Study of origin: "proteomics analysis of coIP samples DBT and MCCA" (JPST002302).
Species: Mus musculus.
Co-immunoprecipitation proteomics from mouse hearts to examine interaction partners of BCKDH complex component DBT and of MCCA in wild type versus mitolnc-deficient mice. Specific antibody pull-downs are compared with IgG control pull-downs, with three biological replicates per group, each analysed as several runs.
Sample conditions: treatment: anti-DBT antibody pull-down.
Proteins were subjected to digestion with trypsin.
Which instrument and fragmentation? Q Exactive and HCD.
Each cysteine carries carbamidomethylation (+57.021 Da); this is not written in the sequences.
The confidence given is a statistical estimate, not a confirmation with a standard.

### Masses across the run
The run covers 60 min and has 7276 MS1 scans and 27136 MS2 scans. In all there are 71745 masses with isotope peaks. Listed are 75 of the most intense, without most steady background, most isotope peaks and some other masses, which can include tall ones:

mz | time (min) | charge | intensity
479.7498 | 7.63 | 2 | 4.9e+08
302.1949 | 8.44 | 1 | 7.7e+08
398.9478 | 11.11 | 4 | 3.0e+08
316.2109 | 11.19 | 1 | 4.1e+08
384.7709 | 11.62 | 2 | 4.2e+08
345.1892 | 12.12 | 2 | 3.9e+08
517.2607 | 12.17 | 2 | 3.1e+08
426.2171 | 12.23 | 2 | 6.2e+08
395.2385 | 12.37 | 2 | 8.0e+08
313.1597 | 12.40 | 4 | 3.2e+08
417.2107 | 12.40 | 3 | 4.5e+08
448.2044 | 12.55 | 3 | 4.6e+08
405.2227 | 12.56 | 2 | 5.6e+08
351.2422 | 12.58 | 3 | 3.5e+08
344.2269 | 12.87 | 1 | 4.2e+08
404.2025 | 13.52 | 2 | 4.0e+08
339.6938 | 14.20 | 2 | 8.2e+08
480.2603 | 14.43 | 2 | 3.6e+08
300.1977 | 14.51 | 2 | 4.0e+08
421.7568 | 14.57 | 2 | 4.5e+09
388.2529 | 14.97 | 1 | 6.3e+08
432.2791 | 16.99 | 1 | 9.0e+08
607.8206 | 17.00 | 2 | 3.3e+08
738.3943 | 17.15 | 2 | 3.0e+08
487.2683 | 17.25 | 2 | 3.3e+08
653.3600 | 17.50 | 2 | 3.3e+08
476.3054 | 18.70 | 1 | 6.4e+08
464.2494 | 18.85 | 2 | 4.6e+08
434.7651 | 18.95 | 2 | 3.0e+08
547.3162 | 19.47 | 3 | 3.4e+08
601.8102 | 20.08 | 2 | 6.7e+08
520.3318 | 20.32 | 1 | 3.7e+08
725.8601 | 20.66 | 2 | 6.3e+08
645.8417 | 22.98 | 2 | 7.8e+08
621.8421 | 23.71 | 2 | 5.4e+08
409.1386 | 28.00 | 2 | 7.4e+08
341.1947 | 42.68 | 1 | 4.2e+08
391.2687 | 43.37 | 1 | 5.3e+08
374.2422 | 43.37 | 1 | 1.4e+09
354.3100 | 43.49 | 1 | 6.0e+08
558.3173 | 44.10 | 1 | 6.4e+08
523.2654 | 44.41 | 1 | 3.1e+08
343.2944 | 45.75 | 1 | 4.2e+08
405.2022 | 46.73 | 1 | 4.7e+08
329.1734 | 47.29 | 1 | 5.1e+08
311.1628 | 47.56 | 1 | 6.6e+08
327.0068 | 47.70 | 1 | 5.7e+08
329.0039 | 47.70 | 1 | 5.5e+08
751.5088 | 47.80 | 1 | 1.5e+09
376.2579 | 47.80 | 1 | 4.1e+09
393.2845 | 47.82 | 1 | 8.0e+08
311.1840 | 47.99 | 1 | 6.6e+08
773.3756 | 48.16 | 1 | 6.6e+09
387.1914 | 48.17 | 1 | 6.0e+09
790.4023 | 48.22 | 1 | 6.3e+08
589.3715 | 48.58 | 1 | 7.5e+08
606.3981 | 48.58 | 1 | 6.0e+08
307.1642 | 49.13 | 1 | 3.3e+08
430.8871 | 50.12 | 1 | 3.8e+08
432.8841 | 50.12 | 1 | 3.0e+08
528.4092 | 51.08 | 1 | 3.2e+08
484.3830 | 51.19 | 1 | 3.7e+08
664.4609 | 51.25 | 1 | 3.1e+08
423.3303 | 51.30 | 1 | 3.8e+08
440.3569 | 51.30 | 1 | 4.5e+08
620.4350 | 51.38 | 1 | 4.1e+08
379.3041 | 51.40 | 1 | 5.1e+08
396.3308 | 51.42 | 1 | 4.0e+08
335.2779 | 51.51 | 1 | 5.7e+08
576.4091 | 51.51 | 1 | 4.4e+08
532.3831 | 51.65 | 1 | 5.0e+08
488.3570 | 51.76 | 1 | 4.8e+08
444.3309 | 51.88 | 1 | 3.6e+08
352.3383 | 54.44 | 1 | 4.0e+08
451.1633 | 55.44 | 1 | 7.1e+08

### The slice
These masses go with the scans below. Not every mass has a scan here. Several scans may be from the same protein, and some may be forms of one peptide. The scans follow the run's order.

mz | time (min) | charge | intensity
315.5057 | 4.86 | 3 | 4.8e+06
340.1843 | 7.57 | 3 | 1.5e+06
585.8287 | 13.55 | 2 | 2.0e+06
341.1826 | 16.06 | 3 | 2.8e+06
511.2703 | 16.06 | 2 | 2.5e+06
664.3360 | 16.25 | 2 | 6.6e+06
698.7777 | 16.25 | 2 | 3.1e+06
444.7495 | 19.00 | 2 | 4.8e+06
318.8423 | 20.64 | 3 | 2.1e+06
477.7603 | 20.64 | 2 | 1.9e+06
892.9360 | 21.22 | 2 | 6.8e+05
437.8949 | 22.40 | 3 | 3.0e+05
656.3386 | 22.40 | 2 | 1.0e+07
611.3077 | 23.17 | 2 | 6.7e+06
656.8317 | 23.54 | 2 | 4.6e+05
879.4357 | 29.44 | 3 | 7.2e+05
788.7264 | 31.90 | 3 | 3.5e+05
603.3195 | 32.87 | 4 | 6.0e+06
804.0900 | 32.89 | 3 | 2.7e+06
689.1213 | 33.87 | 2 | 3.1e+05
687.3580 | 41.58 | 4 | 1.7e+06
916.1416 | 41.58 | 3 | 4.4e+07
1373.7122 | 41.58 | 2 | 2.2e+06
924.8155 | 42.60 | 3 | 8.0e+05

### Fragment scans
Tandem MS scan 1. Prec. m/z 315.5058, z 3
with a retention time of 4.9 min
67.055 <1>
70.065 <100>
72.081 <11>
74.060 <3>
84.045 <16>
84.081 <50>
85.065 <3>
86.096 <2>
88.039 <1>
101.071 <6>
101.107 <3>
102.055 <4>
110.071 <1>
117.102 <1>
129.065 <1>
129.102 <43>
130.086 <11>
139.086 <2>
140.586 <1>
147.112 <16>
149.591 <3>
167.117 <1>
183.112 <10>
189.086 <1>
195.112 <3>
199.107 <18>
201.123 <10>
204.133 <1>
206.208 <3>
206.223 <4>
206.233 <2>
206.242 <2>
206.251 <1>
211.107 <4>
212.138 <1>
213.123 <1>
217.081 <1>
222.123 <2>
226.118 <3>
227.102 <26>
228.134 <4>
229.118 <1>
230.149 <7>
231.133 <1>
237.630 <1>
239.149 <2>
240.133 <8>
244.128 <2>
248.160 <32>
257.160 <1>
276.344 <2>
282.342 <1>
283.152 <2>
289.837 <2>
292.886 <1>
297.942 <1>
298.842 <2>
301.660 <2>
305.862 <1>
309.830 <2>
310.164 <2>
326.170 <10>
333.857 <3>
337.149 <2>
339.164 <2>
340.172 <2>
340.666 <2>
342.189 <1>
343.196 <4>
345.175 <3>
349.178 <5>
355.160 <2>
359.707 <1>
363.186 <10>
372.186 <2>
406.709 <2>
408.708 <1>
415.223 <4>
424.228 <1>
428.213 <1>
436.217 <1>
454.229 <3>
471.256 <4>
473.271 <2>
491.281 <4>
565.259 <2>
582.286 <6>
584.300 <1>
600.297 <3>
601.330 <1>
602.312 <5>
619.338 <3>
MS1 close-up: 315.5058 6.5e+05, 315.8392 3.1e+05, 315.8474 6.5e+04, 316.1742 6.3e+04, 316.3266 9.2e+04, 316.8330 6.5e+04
Candidate peptides:
1. KQSLEPDK | 0.70
Marked peaks:
70.065,P immonium
74.060,y_1 2+
84.045,E-H2O immonium
84.081,K-NH3 immonium
86.096,L/I immonium
88.039,D immonium
101.071,Q immonium
101.107,a_1
102.055,E immonium
129.102,y_1-H2O
130.086,y_1-NH3
147.112,y_1
239.149,b_2-H2O
240.133,b_2-NH3
244.128,y_2-H2O
257.160,b_2
309.830,precursor-NH3 3+
310.164,precursor-NH3 3+ 13C
342.189,b_6 2+
408.708,y_7 2+

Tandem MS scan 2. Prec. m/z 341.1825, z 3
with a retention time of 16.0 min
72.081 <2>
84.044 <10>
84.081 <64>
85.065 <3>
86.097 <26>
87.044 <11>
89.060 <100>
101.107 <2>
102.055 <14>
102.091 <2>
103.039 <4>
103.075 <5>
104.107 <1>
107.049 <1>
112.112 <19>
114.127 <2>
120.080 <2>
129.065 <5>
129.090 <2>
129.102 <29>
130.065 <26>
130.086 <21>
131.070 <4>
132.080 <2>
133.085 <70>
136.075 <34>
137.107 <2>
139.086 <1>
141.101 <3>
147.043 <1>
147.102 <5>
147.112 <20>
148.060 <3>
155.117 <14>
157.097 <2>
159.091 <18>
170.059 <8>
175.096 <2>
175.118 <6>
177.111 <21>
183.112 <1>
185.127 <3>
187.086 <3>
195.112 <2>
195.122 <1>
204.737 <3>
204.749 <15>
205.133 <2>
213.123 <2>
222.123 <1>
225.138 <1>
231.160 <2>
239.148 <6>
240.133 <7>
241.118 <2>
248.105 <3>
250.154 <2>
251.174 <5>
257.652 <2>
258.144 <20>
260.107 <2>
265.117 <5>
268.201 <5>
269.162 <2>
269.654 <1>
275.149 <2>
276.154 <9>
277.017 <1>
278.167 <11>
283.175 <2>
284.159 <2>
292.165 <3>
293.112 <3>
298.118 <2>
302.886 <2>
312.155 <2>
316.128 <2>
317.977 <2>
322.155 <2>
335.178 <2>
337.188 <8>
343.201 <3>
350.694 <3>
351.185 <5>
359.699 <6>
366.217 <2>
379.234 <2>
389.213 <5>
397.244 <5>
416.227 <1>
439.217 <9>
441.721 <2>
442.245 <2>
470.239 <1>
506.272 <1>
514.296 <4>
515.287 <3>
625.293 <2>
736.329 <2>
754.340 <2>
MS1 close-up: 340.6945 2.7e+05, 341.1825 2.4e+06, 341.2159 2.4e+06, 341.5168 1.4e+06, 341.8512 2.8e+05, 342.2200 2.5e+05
Candidate peptides:
1. (+26)-IKEWYEK | 0.85
Marked peaks:
84.044,E-H2O immonium
84.081,K-NH3 immonium
86.097,L/I immonium
101.107,K immonium
102.055,E immonium
112.112,a_1
129.102,y_1-H2O
130.086,y_1-NH3
136.075,Y immonium
147.112,y_1
159.091,W immonium
251.174,b_2-NH3
258.144,y_2-H2O
268.201,b_2
276.154,y_2
292.165,b_4 2+
335.178,precursor-H2O 3+
379.234,b_3-H2O
397.244,b_3
439.217,y_3
441.721,y_6 2+
625.293,y_4
736.329,y_5-H2O
754.340,y_5

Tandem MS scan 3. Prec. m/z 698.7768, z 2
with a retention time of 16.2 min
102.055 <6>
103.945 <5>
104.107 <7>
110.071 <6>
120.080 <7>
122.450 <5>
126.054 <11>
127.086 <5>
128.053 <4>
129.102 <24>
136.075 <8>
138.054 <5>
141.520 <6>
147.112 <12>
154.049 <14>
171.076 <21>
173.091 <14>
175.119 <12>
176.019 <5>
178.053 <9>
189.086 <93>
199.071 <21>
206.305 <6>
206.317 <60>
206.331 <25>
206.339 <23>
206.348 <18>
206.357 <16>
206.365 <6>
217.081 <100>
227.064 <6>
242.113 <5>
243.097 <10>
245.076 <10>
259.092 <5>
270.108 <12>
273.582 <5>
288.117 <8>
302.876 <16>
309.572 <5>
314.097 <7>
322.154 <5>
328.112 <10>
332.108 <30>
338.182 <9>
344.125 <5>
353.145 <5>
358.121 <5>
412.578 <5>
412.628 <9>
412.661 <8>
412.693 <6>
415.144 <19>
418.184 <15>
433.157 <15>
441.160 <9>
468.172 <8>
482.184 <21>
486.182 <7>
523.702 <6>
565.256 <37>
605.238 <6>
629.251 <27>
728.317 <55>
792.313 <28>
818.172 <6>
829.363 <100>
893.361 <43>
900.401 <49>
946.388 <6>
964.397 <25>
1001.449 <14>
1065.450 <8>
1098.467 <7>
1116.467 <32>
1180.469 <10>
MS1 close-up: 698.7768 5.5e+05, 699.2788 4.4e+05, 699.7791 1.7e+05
Candidate peptides:
1. SEDTATYFCM(ox)R | 0.99
Marked peaks:
102.055,E immonium
120.080,F immonium
136.075,Y immonium
175.119,y_1
189.086,a_2
199.071,b_2-H2O
217.081,b_2
270.108,DTA-H2O internal
288.117,DTA internal
314.097,b_3-H2O
322.154,y_2
332.108,b_3
415.144,b_4-H2O
418.184,y_3-CH4SO
433.157,b_4
482.184,y_3
486.182,b_5-H2O
565.256,y_4-CH4SO
605.238,b_6
629.251,y_4
728.317,y_5-CH4SO
792.313,y_5
829.363,y_6-CH4SO
893.361,y_6
900.401,y_7-CH4SO
946.388,y_7-H2O
964.397,y_7
1001.449,y_8-CH4SO
1065.450,y_8
1116.467,y_9-CH4SO
1180.469,y_9

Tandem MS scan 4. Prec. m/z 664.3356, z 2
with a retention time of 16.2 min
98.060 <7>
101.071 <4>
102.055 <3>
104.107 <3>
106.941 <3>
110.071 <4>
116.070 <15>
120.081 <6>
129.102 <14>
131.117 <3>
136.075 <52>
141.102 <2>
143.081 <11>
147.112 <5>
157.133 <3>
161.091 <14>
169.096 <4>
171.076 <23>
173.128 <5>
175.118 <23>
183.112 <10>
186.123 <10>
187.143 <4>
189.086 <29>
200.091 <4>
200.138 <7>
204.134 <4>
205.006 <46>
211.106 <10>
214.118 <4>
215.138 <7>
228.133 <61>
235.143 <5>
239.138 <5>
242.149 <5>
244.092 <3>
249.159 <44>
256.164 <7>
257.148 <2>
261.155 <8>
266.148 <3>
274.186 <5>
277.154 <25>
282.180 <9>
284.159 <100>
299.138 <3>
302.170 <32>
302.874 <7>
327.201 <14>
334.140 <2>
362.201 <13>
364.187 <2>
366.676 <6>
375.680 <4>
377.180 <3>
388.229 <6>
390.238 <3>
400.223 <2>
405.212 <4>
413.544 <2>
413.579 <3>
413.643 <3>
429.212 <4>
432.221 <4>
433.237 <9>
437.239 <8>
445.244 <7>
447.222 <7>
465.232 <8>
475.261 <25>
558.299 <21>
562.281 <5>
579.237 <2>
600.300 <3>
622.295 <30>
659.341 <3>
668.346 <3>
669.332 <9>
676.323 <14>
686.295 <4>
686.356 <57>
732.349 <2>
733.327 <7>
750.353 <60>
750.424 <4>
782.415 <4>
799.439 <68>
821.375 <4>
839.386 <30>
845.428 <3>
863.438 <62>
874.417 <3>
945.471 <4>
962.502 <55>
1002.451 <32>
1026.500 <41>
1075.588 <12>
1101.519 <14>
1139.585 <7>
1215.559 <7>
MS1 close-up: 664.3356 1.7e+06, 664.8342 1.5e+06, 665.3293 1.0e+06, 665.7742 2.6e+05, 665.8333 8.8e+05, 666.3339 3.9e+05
Candidate peptides:
1. STLYLQM(ox)SNVR | 0.99
Marked peaks:
101.071,Q immonium
136.075,Y immonium
161.091,a_2
171.076,b_2-H2O
175.118,y_1
186.123,NV-CO internal
187.143,TL-CO internal
189.086,b_2
214.118,NV internal
215.138,TL internal
242.149,LQ internal
249.159,LY-CO internal
274.186,y_2
277.154,LY internal
284.159,b_3-H2O
302.170,b_3
366.676,y_6-H2O 2+
375.680,y_6 2+
388.229,y_3
390.238,LYL internal
400.223,y_7-CH4SO 2+
405.212,YLQ internal
432.221,y_7 2+
437.239,a_4
447.222,b_4-H2O
465.232,b_4
475.261,y_4
558.299,y_5-CH4SO
622.295,y_5
686.356,y_6-CH4SO
732.349,y_6-H2O
733.327,y_6-NH3
750.353,y_6
799.439,y_7-CH4SO
845.428,y_7-H2O
863.438,y_7
962.502,y_8-CH4SO
1026.500,y_8
1075.588,y_9-CH4SO
1139.585,y_9

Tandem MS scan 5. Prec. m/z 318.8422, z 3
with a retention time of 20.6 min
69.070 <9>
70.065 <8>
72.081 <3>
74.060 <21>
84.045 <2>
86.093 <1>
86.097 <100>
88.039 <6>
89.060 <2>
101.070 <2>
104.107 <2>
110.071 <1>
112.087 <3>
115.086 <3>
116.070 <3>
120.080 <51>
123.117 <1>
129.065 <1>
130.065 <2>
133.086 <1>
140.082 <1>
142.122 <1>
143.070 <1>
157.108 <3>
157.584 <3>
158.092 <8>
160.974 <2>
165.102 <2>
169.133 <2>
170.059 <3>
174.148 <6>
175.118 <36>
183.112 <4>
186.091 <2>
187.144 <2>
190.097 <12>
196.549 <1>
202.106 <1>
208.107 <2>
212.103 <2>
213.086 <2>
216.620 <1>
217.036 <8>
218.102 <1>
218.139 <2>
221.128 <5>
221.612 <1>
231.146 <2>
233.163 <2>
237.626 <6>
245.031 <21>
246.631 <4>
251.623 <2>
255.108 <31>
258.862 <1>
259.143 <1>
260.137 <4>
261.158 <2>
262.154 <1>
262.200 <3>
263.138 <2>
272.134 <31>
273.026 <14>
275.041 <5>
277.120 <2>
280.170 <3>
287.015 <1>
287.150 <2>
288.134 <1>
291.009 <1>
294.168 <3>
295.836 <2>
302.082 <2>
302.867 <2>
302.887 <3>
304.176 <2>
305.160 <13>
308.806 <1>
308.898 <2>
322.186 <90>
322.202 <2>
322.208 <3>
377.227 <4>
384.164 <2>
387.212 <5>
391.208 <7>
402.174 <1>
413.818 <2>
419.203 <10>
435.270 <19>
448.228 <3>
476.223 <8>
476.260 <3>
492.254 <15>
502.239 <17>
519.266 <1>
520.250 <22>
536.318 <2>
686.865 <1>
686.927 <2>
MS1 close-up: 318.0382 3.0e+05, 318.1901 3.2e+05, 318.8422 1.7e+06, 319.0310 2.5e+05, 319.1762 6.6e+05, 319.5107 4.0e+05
Candidate peptides:
1. DRFTIFR | 0.99
Marked peaks:
74.060,T immonium
86.097,L/I immonium
88.039,a_1
112.087,R-NH3 immonium
120.080,F immonium
157.108,y_1-H2O
158.092,y_1-NH3
175.118,y_1
218.139,y_3 2+
233.163,IF-CO internal
251.623,b_4-H2O 2+
255.108,b_2-NH3
261.158,IF internal
272.134,b_2
304.176,y_2-H2O
305.160,y_2-NH3
322.186,y_2
391.208,a_3
402.174,b_3-NH3
419.203,b_3
435.270,y_3
492.254,a_4
502.239,b_4-H2O
520.250,b_4
536.318,y_4

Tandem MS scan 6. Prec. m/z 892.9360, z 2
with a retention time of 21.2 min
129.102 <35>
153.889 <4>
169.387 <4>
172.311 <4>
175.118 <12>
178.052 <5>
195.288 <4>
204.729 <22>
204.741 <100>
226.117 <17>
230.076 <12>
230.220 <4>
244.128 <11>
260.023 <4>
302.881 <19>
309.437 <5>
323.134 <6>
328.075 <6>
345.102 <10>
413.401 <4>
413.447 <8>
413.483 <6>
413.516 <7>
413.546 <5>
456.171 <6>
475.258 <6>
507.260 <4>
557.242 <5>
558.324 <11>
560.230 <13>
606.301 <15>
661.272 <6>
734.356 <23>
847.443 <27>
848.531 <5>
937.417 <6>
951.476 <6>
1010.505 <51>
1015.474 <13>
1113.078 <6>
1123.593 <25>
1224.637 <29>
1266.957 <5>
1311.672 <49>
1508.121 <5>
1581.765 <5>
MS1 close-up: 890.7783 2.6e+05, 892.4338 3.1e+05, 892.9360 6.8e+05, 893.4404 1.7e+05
Candidate peptides:
1. DNDKSTLYLQMSNVR at M+1 | 0.99
Marked peaks:
175.118,y_1
230.076,b_2
244.128,DK internal
328.075,b_3-NH3
345.102,b_3
456.171,b_4-NH3
475.258,y_4
560.230,b_5
606.301,y_5
661.272,b_6
734.356,y_6
847.443,y_7
937.417,b_8
1010.505,y_8
1123.593,y_9
1224.637,y_10
1311.672,y_11

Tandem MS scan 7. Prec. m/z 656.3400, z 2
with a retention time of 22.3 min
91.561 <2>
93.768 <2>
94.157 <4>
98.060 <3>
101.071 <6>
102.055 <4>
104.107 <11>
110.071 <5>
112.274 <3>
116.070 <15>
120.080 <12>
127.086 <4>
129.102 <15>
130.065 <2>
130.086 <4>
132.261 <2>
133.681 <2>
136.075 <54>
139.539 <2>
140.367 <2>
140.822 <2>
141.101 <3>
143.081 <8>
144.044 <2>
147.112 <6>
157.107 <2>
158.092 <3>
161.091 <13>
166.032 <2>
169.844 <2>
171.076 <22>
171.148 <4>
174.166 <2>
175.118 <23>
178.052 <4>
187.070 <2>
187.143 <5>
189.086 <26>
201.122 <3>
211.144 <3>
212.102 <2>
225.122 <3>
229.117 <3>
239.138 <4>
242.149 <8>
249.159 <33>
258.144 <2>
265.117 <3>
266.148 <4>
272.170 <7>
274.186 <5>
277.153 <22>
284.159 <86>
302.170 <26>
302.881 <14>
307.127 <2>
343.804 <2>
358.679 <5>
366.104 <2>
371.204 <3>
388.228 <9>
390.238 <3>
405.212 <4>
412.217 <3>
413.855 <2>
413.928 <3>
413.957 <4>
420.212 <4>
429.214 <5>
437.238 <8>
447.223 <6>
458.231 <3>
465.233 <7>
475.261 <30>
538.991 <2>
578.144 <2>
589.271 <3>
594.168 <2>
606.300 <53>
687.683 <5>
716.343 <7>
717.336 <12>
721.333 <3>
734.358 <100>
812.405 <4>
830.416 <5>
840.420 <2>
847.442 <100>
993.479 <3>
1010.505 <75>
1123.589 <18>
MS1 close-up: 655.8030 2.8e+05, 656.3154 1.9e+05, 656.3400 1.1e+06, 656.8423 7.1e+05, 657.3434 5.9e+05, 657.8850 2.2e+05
Against scan 4, this peptide measures about 15.99 Da lighter. The peaks in common include that scan's b_2, b_3, b_4, y_1, y_2, y_3 and y_4. Moved by the same mass: that scan's y_5 to 606.300, y_6 to 734.358, y_7 to 847.442, y_8 to 1010.505, y_9 to 1123.589.
Candidate peptides:
1. STLYLQMSNVR | 0.99
Marked peaks:
101.071,Q immonium
136.075,Y immonium
157.107,y_1-H2O
158.092,y_1-NH3
161.091,a_2
171.076,b_2-H2O
175.118,y_1
189.086,b_2
242.149,LQ internal
249.159,LY-CO internal
274.186,y_2
277.153,LY internal
284.159,b_3-H2O
302.170,b_3
358.679,y_6-H2O 2+
371.204,y_3-NH3
388.228,y_3
390.238,LYL internal
405.212,YLQ internal
437.238,a_4
447.223,b_4-H2O
458.231,y_4-NH3
465.233,b_4
475.261,y_4
589.271,y_5-NH3
606.300,y_5
716.343,y_6-H2O
717.336,y_6-NH3
734.358,y_6
830.416,y_7-NH3
847.442,y_7
993.479,y_8-NH3
1010.505,y_8
1123.589,y_9

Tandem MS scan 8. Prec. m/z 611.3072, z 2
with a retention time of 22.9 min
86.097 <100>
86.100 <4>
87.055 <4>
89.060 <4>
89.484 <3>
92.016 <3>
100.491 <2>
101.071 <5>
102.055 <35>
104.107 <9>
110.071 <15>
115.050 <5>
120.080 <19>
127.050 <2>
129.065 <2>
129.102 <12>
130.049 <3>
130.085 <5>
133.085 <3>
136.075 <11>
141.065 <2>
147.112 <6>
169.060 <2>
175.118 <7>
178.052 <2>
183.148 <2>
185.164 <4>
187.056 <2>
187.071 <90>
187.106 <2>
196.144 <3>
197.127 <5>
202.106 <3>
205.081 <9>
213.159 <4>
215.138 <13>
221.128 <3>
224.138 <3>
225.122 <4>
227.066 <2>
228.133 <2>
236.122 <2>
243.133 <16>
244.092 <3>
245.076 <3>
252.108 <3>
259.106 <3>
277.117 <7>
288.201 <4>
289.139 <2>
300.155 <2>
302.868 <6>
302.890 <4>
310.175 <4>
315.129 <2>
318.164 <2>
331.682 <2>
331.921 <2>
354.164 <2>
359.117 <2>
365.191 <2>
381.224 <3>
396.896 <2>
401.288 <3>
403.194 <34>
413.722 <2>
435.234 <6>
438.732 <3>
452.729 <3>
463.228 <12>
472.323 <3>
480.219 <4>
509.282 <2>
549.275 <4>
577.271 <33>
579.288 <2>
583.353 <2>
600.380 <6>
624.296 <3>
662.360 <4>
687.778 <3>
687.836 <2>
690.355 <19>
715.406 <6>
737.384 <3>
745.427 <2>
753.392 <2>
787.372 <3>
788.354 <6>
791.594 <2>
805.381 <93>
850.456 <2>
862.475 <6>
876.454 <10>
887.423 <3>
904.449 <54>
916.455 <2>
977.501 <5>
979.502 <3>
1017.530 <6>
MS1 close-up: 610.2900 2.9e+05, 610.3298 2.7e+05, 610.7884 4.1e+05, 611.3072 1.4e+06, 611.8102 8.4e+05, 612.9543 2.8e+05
Candidate peptides:
1. LGEYNIDVLEG | 0.90
Marked peaks:
86.097,L/I immonium
87.055,N immonium
102.055,E immonium
136.075,Y immonium
187.071,y_2-H2O
205.081,y_2
300.155,b_3
318.164,y_3
463.228,b_4
549.275,a_5
577.271,b_5
662.360,a_6
690.355,b_6
787.372,b_7-H2O
788.354,b_7-NH3
805.381,b_7
876.454,a_8
887.423,b_8-NH3
904.449,b_8
1017.530,b_9

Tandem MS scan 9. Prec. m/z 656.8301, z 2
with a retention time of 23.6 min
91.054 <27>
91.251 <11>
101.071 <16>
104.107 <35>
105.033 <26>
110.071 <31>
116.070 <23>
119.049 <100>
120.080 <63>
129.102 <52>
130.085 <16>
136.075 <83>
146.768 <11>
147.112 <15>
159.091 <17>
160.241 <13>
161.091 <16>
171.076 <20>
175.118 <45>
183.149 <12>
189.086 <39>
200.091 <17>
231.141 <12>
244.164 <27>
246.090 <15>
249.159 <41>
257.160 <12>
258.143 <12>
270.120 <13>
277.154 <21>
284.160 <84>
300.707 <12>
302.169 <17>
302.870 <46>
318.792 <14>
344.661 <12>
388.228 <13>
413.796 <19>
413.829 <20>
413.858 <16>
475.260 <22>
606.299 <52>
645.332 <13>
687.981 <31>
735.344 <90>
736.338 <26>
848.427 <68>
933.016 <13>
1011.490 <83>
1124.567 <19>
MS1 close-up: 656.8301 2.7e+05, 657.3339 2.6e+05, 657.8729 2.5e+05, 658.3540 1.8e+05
Against scan 7, this peptide measures about 0.98 Da heavier. Shared peaks include scan 7's b_2, b_3, y_1, y_3, y_4 and y_5. Moved by the same mass: scan 7's y_6 to 735.344, y_7 to 848.427, y_8 to 1011.490, y_9 to 1124.567.
Candidate peptides:
1. STLYLQ(deam)MSNVR | 0.99
Marked peaks:
136.075,Y immonium
161.091,a_2
171.076,b_2-H2O
175.118,y_1
189.086,b_2
249.159,LY-CO internal
257.160,y_2-NH3
277.154,LY internal
284.160,b_3-H2O
302.169,b_3
388.228,y_3
475.260,y_4
606.299,y_5
735.344,y_6
848.427,y_7
1011.490,y_8
1124.567,y_9

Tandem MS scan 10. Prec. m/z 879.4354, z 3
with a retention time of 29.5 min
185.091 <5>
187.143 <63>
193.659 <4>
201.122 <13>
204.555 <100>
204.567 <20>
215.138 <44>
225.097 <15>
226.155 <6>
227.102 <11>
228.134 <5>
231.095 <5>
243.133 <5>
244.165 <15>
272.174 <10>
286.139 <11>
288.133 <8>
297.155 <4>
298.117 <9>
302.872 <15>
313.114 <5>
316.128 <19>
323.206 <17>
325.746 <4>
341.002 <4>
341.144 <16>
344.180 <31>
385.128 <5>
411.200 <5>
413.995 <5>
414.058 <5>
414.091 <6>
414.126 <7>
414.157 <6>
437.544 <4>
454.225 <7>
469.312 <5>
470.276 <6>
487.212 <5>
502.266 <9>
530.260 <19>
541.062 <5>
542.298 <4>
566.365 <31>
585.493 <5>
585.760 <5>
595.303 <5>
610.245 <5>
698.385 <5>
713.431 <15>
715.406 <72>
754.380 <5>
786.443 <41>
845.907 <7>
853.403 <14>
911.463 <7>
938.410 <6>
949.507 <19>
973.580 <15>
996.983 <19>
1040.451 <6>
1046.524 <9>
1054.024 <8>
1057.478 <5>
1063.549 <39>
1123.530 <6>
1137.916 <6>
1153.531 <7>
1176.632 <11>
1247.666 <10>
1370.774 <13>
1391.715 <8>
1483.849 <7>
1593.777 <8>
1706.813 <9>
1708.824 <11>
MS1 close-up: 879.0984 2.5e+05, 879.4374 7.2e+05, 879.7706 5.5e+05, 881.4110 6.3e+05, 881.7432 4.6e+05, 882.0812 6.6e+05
Candidate peptides:
1. TLEWIGDINSDGSAINYAPSIKDR at M+1 | 0.98
Marked peaks:
185.091,PS internal
187.143,a_2
201.122,SI internal
215.138,b_2
228.134,IN internal
243.133,LE internal
286.139,IGD internal
288.133,EW-CO internal
298.117,EW-H2O internal
316.128,EW internal
344.180,b_3
502.266,a_4
530.260,b_4
542.298,LEWI internal
698.385,y_6-NH3
715.406,y_6
786.443,y_7
845.907,y_16-NH3 2+
949.507,y_8
996.983,y_19 2+
1046.524,y_9-NH3
1063.549,y_9
1176.632,y_10
1247.666,y_11
1391.715,y_13
1593.777,y_15

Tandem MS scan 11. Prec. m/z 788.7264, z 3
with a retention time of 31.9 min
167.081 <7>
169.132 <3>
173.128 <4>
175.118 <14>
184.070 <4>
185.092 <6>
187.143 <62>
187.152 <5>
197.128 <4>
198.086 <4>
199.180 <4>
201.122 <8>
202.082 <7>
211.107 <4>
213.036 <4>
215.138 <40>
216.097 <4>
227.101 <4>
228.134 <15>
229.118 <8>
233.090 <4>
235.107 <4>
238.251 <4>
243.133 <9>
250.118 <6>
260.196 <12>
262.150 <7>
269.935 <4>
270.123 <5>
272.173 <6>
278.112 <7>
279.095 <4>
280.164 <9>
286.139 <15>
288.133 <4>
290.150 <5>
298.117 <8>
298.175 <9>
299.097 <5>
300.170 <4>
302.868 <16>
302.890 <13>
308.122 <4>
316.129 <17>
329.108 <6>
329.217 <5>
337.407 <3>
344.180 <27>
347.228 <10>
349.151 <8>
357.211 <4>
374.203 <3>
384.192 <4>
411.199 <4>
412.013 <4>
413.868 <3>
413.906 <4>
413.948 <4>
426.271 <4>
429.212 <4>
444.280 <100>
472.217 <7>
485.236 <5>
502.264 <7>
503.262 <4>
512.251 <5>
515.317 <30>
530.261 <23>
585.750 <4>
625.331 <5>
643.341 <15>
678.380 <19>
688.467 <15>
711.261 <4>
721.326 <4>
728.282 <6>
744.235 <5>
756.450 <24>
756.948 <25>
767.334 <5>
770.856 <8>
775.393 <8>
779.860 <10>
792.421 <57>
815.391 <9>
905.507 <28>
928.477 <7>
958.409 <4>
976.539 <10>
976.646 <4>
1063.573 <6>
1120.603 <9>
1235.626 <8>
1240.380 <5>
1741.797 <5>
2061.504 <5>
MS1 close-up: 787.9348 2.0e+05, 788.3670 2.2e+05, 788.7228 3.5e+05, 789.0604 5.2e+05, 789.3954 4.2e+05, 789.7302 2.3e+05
Candidate peptides:
1. TLEWIGDINSDGSAINYAPSIK | 0.99
Marked peaks:
167.081,PS-H2O internal
173.128,SI-CO internal
184.070,NS-H2O internal
185.092,PS internal
187.143,a_2
197.128,b_2-H2O
198.086,GSA-H2O internal
201.122,SI internal
202.082,NS internal
215.138,b_2
216.097,GSA internal
228.134,IN internal
229.118,DI internal
235.107,YA internal
243.133,LE internal
250.118,NY-CO internal
260.196,y_2
272.173,WI-CO internal
278.112,NY internal
280.164,PSI-H2O internal
286.139,IGD internal
288.133,EW-CO internal
298.117,EW-H2O internal
298.175,PSI internal
300.170,WI internal
316.129,EW internal
329.217,y_3-H2O
344.180,b_3
347.228,y_3
349.151,NYA internal
411.199,LEW-H2O internal
426.271,y_4-H2O
429.212,LEW internal
444.280,y_4
472.217,WIGD internal
502.264,a_4
512.251,b_4-H2O
515.317,y_5
530.261,b_4
625.331,b_5-H2O
643.341,b_5
678.380,y_6
775.393,y_15 2+
792.421,y_7
815.391,b_7
905.507,y_8
928.477,b_8
976.539,y_9
1063.573,y_10
1120.603,y_11
1235.626,y_12

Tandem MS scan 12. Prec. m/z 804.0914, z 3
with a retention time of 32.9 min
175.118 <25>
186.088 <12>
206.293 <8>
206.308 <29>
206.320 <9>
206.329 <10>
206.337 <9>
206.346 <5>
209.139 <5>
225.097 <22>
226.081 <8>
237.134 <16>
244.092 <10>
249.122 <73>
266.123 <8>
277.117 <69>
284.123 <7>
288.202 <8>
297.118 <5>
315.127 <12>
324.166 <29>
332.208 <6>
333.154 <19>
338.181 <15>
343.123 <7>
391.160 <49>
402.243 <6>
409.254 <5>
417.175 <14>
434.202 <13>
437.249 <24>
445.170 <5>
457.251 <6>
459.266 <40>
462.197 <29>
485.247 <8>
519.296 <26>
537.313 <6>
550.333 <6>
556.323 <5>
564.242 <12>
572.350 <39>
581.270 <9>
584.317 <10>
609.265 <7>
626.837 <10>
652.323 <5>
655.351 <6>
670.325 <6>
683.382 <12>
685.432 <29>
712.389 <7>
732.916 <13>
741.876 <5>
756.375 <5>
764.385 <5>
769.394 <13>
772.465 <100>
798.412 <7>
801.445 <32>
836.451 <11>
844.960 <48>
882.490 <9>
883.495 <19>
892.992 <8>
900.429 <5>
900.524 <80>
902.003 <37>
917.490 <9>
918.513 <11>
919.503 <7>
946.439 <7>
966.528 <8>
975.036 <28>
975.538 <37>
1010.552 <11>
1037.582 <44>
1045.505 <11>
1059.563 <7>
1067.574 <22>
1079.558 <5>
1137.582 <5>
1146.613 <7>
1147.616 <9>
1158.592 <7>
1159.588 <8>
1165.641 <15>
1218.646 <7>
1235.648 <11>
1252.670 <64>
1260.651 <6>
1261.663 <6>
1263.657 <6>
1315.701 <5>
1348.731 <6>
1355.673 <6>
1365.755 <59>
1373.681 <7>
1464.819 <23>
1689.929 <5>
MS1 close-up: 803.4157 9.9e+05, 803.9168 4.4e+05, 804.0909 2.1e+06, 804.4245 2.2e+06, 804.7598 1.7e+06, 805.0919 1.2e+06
Candidate peptides:
1. FENAFLSHVISQHQSLLGNIR | 0.99
Marked peaks:
175.118,y_1
186.088,NA internal
209.139,HV-CO internal
225.097,SH internal
226.081,EN-H2O internal
237.134,HV internal
244.092,EN internal
249.122,a_2
266.123,QH internal
277.117,b_2
288.202,y_2
297.118,ENA-H2O internal
315.127,ENA internal
324.166,SHV internal
333.154,NAF internal
338.181,LSH internal
391.160,b_3
402.243,y_3
434.202,a_4
437.249,LSHV internal
445.170,b_4-NH3
459.266,y_4
462.197,b_4
485.247,FLSH internal
519.296,y_9 2+
572.350,y_5
581.270,a_5
609.265,b_5
626.837,y_11 2+
683.382,y_12 2+
685.432,y_6
732.916,y_13 2+
772.465,y_7
798.412,precursor-NH3 3+
801.445,y_14 2+
836.451,y_15-NH3 2+
844.960,y_15 2+
883.495,y_8-NH3
892.992,y_16-NH3 2+
900.524,y_8
946.439,b_8
966.528,y_17-NH3 2+
975.036,y_17 2+
975.538,y_17 2+ 13C
1010.552,y_18 2+
1037.582,y_9
1045.505,b_9
1067.574,y_19 2+
1158.592,b_10
1159.588,b_10 13C
1165.641,y_10
1235.648,y_11-NH3
1252.670,y_11
1348.731,y_12-NH3
1355.673,b_12-H2O
1365.755,y_12
1373.681,b_12
1464.819,y_13

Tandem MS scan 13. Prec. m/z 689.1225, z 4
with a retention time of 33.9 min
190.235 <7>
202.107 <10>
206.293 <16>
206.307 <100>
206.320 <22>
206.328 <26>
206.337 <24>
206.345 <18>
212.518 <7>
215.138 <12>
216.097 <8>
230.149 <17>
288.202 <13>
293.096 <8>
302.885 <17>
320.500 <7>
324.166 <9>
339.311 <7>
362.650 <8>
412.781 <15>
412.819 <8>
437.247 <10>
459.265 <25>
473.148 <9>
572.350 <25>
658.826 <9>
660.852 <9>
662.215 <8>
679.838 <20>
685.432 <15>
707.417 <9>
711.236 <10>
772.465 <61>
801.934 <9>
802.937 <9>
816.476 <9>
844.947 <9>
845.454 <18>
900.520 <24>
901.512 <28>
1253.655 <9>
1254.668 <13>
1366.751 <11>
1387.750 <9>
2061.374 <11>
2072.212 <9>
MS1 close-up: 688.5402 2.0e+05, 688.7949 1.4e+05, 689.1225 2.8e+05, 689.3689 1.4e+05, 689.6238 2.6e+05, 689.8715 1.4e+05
Against scan 12, this peptide measures about 343.21 Da heavier. The peaks in common include scan 12's y_2, y_4, y_5, y_6, y_7 and y_8.
Candidate peptides:
1. ITKFENAFLSHVISQ(deam)HQSLLGNIR | 0.50
2. ITKFENAFLSHVISQHQ(deam)SLLGNIR | 0.35
Marked peaks for the leading candidate:
215.138,b_2
288.202,y_2
324.166,SHV internal
437.247,LSHV internal
459.265,y_4
572.350,y_5
660.852,y_23 4+
685.432,y_6
772.465,y_7
801.934,y_14 2+
845.454,y_15 2+
900.520,y_8
1253.655,y_11
1254.668,y_11 13C
1366.751,y_12

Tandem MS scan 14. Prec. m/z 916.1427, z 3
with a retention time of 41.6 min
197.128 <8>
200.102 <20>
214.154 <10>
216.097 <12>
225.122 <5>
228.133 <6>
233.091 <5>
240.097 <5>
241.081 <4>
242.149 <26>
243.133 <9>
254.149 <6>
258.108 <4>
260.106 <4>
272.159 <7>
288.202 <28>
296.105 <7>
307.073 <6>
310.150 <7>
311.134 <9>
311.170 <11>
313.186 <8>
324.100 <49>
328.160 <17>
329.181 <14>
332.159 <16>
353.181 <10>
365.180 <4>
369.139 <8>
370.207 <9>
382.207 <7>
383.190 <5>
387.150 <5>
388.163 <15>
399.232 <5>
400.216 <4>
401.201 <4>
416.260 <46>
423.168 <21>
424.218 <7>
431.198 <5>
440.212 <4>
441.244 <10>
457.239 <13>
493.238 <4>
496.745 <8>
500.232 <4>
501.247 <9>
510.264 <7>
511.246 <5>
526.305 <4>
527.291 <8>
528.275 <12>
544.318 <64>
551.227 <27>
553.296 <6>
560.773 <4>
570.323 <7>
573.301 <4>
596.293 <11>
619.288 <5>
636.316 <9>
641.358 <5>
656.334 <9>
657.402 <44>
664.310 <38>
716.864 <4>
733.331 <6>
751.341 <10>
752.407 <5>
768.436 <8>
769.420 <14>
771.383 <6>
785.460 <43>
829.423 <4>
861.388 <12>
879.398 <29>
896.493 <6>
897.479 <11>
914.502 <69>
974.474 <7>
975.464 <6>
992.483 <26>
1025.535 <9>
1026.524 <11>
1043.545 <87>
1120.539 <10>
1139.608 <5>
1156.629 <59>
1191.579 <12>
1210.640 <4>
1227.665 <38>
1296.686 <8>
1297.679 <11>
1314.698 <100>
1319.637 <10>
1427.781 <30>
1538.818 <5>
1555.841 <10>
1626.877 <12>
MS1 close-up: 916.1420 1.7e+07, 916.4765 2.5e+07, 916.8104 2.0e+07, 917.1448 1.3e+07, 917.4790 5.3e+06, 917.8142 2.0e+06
Candidate peptides:
1. YCVQLSQIQAQISALEEQLQQIR | 0.99
Marked peaks:
200.102,QA internal
214.154,QL-CO internal
216.097,SQ internal
225.122,LE-H2O internal
228.133,VQ internal
240.097,EQ-H2O internal
242.149,QL internal
243.133,LE internal
254.149,ISA-H2O internal
258.108,EQ internal
260.106,CV internal
272.159,ISA internal
288.202,y_2
296.105,a_2
311.170,QLS-H2O internal
313.186,IQA internal
324.100,b_2
328.160,QAQ internal
329.181,QLS internal
369.139,EEQ-H2O internal
370.207,QIQ internal
387.150,EEQ internal
388.163,CVQ internal
399.232,y_3-NH3
400.216,AQIS internal
401.201,SALE internal
416.260,y_3
423.168,b_3
441.244,QIQA internal
457.239,QLSQ internal
500.232,LEEQ internal
501.247,CVQL internal
526.305,y_4-H2O
527.291,y_4-NH3
544.318,y_4
551.227,b_4
636.316,a_5
657.402,y_5
664.310,b_5
733.331,b_6-H2O
751.341,b_6
768.436,y_6-NH3
769.420,y_13-H2O 2+
785.460,y_6
861.388,b_7-H2O
879.398,b_7
896.493,y_7-H2O
897.479,y_7-NH3
914.502,y_7
974.474,b_8-H2O
975.464,b_8-NH3
992.483,b_8
1025.535,y_8-H2O
1026.524,y_8-NH3
1043.545,y_8
1120.539,b_9
1139.608,y_9-NH3
1156.629,y_9
1191.579,b_10
1210.640,y_10-NH3
1227.665,y_10
1296.686,y_11-H2O
1297.679,y_11-NH3
1314.698,y_11
1319.637,b_11
1427.781,y_12
1538.818,y_13-NH3
1555.841,y_13
1626.877,y_14

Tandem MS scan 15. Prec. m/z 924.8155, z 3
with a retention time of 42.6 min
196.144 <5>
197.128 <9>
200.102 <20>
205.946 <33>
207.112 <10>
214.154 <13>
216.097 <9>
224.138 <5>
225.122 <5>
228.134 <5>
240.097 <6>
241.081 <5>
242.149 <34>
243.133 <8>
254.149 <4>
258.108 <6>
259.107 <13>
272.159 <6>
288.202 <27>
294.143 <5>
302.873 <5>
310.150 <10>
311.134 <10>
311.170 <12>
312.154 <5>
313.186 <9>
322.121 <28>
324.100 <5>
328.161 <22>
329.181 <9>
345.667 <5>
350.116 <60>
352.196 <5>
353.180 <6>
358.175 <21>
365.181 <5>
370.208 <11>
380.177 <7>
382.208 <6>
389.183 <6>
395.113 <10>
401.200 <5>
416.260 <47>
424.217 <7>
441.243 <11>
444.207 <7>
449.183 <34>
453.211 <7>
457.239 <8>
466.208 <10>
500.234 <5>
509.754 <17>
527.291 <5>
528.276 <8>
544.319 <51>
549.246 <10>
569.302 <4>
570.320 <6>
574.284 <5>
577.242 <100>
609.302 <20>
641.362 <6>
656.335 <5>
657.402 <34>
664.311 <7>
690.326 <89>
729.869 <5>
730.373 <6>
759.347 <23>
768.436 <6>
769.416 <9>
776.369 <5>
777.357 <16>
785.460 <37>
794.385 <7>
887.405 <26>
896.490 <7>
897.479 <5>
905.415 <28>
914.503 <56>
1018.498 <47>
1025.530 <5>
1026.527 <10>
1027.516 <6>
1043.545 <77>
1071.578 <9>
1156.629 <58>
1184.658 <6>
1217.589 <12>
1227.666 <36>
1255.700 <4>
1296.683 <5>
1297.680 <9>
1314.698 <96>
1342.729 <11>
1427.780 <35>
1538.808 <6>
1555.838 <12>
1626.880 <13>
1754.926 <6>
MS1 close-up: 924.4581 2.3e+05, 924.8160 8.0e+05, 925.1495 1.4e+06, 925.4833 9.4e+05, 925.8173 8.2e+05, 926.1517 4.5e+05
Relative to scan 14, the neutral mass is about 26.02 Da heavier. Shared peaks include that scan's y_7, y_8, y_9, y_10, y_11, y_12, y_13 and y_14. Shifted by that mass: scan 14's b_2 to 350.116, b_3 to 449.183, b_4 to 577.242, b_5 to 690.326, b_6 to 777.357.
Candidate peptides:
1. (+26)-YCVQLSQIQAQISALEEQLQQIR | 0.85
Marked peaks:
200.102,QA internal
214.154,QL-CO internal
216.097,SQ internal
225.122,LE-H2O internal
228.134,VQ internal
240.097,EQ-H2O internal
242.149,QL internal
243.133,LE internal
254.149,ISA-H2O internal
258.108,EQ internal
272.159,ISA internal
288.202,y_2
311.170,QLS-H2O internal
313.186,IQA internal
322.121,a_2
328.161,QAQ internal
329.181,QLS internal
350.116,b_2
370.208,QIQ internal
401.200,SALE internal
416.260,y_3
441.243,QIQA internal
449.183,b_3
457.239,QLSQ internal
500.234,LEEQ internal
527.291,y_4-NH3
544.319,y_4
549.246,a_4
577.242,b_4
657.402,y_5
690.326,b_5
759.347,b_6-H2O
768.436,y_6-NH3
769.416,y_13-H2O 2+
777.357,b_6
785.460,y_6
887.405,b_7-H2O
896.490,y_7-H2O
897.479,y_7-NH3
905.415,b_7
914.503,y_7
1018.498,b_8
1025.530,y_8-H2O
1026.527,y_8-NH3
1043.545,y_8
1156.629,y_9
1217.589,b_10
1227.666,y_10
1296.683,y_11-H2O
1297.680,y_11-NH3
1314.698,y_11
1427.780,y_12
1538.808,y_13-NH3
1555.838,y_13
1626.880,y_14
1754.926,y_15

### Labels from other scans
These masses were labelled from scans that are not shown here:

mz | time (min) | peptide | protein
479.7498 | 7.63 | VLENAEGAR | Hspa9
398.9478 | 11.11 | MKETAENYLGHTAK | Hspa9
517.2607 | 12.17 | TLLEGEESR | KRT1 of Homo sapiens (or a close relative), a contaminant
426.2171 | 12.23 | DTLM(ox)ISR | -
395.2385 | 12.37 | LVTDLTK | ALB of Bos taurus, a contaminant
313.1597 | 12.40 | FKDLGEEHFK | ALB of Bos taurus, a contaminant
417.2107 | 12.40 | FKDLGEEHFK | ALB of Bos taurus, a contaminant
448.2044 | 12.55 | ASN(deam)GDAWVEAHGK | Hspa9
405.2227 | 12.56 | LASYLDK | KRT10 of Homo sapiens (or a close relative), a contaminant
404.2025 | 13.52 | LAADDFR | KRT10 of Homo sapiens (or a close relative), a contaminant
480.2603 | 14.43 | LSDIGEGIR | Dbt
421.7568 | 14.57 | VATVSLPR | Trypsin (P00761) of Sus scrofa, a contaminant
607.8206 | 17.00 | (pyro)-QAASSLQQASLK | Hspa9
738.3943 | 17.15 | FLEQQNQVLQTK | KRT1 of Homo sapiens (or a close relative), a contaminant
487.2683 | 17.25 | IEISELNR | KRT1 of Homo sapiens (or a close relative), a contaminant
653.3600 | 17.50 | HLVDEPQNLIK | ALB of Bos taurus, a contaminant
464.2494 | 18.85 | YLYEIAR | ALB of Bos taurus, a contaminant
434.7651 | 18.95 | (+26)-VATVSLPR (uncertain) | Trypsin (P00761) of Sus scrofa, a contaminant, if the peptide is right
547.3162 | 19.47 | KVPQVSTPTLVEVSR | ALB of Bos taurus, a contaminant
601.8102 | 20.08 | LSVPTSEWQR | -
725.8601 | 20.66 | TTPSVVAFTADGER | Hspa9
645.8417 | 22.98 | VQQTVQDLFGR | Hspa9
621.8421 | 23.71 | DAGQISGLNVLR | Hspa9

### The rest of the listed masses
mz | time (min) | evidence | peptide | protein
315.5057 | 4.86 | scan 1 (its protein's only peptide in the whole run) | KQSLEPDK (uncertain) | Map9, if the peptide is right (rests on one peptide)
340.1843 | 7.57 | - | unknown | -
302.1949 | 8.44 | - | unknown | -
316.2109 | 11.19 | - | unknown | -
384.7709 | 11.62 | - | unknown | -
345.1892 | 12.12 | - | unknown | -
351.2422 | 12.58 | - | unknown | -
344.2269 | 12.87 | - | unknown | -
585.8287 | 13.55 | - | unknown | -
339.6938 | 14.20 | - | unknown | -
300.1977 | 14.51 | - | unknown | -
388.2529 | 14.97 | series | likely an ethoxylated polymer, one of a series with steps of C2H4O | -
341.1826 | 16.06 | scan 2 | (+26)-IKEWYEK | KRT10 of Homo sapiens (or a close relative), a contaminant
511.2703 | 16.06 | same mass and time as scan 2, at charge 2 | (+26)-IKEWYEK | KRT10 of Homo sapiens (or a close relative), a contaminant
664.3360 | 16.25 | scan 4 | STLYLQM(ox)SNVR | Ighv11-1
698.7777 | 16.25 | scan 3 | SEDTATYFCM(ox)R | Ighv11-1
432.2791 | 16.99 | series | likely an ethoxylated polymer, one of a series with steps of C2H4O | -
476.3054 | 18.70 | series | likely an ethoxylated polymer, one of a series with steps of C2H4O | -
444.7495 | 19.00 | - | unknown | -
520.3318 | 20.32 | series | likely an ethoxylated polymer, one of a series with steps of C2H4O | -
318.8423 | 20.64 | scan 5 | DRFTIFR | Ighv11-1
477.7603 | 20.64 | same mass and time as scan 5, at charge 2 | DRFTIFR | Ighv11-1
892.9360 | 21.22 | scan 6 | DNDKSTLYLQMSNVR at M+1 | Ighv11-1
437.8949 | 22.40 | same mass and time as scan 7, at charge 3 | STLYLQMSNVR | Ighv11-1
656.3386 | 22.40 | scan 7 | STLYLQMSNVR | Ighv11-1
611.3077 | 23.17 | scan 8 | LGEYNIDVLEG | Anionic trypsin (Q29463) of Bos taurus, a contaminant
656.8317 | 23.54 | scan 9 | STLYLQ(deam)MSNVR | Ighv11-1
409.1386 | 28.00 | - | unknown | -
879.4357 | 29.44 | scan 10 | TLEWIGDINSDGSAINYAPSIKDR at M+1 | Ighv11-1
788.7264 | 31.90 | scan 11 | TLEWIGDINSDGSAINYAPSIK | Ighv11-1
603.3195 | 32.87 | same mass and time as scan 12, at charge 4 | FENAFLSHVISQHQSLLGNIR | Atp5f1a
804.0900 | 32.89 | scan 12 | FENAFLSHVISQHQSLLGNIR | Atp5f1a
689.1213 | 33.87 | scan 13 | ITKFENAFLSHVISQ(deam)HQSLLGNIR (site uncertain) | Atp5f1a
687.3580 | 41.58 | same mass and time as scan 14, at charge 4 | YCVQLSQIQAQISALEEQLQQIR | KRT10 of Homo sapiens (or a close relative), a contaminant
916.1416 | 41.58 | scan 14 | YCVQLSQIQAQISALEEQLQQIR | KRT10 of Homo sapiens (or a close relative), a contaminant
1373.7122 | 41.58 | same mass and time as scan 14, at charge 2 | YCVQLSQIQAQISALEEQLQQIR | KRT10 of Homo sapiens (or a close relative), a contaminant
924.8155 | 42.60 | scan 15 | (+26)-YCVQLSQIQAQISALEEQLQQIR | KRT10 of Homo sapiens (or a close relative), a contaminant
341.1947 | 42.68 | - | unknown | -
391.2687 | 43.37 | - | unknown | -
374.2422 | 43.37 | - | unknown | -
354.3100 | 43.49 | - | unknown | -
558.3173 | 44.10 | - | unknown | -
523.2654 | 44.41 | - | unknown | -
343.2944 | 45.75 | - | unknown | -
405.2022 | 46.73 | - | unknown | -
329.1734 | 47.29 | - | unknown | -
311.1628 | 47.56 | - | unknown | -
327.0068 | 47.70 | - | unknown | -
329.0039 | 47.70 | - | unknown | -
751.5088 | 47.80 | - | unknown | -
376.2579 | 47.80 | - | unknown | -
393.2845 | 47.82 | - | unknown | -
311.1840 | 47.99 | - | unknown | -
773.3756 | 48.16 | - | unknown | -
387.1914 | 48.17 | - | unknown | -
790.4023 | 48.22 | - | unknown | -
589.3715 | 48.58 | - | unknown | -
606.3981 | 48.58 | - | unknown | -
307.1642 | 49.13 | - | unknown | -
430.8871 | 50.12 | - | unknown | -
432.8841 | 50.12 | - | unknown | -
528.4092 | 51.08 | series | likely an ethoxylated polymer, one of a series with steps of C2H4O | -
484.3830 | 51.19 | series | likely an ethoxylated polymer, one of a series with steps of C2H4O | -
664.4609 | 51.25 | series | likely an ethoxylated polymer, one of a series with steps of C2H4O | -
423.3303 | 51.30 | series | likely an ethoxylated polymer, one of a series with steps of C2H4O | -
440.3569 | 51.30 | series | likely an ethoxylated polymer, one of a series with steps of C2H4O | -
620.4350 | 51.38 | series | likely an ethoxylated polymer, one of a series with steps of C2H4O | -
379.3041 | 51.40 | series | likely an ethoxylated polymer, one of a series with steps of C2H4O | -
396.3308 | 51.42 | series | likely an ethoxylated polymer, one of a series with steps of C2H4O | -
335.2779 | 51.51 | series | likely an ethoxylated polymer, one of a series with steps of C2H4O | -
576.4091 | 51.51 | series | likely an ethoxylated polymer, one of a series with steps of C2H4O | -
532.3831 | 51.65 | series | likely an ethoxylated polymer, one of a series with steps of C2H4O | -
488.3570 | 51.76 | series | likely an ethoxylated polymer, one of a series with steps of C2H4O | -
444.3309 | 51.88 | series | likely an ethoxylated polymer, one of a series with steps of C2H4O | -
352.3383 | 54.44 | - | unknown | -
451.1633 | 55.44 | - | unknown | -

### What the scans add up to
- Scans 2, 14 and 15: 2 peptides of Keratin, type I cytoskeletal 10 (KRT10, P13645, Homo sapiens), a common contaminant. These scans cover residues 178-184 and 400-422 of its 584 residues.
- Scans 3, 4, 5, 6, 7, 9, 10 and 11: 6 peptides of Immunoglobulin heavy variable 11-1 (Ighv11-1, A0A075B5R6). These scans cover residues 63-117 of its 117 residues.
- Scans 12 and 13: 2 peptides of ATP synthase F(1) complex subunit alpha, mitochondrial (Atp5f1a, Q03265). These scans cover residues 504-527 of its 553 residues.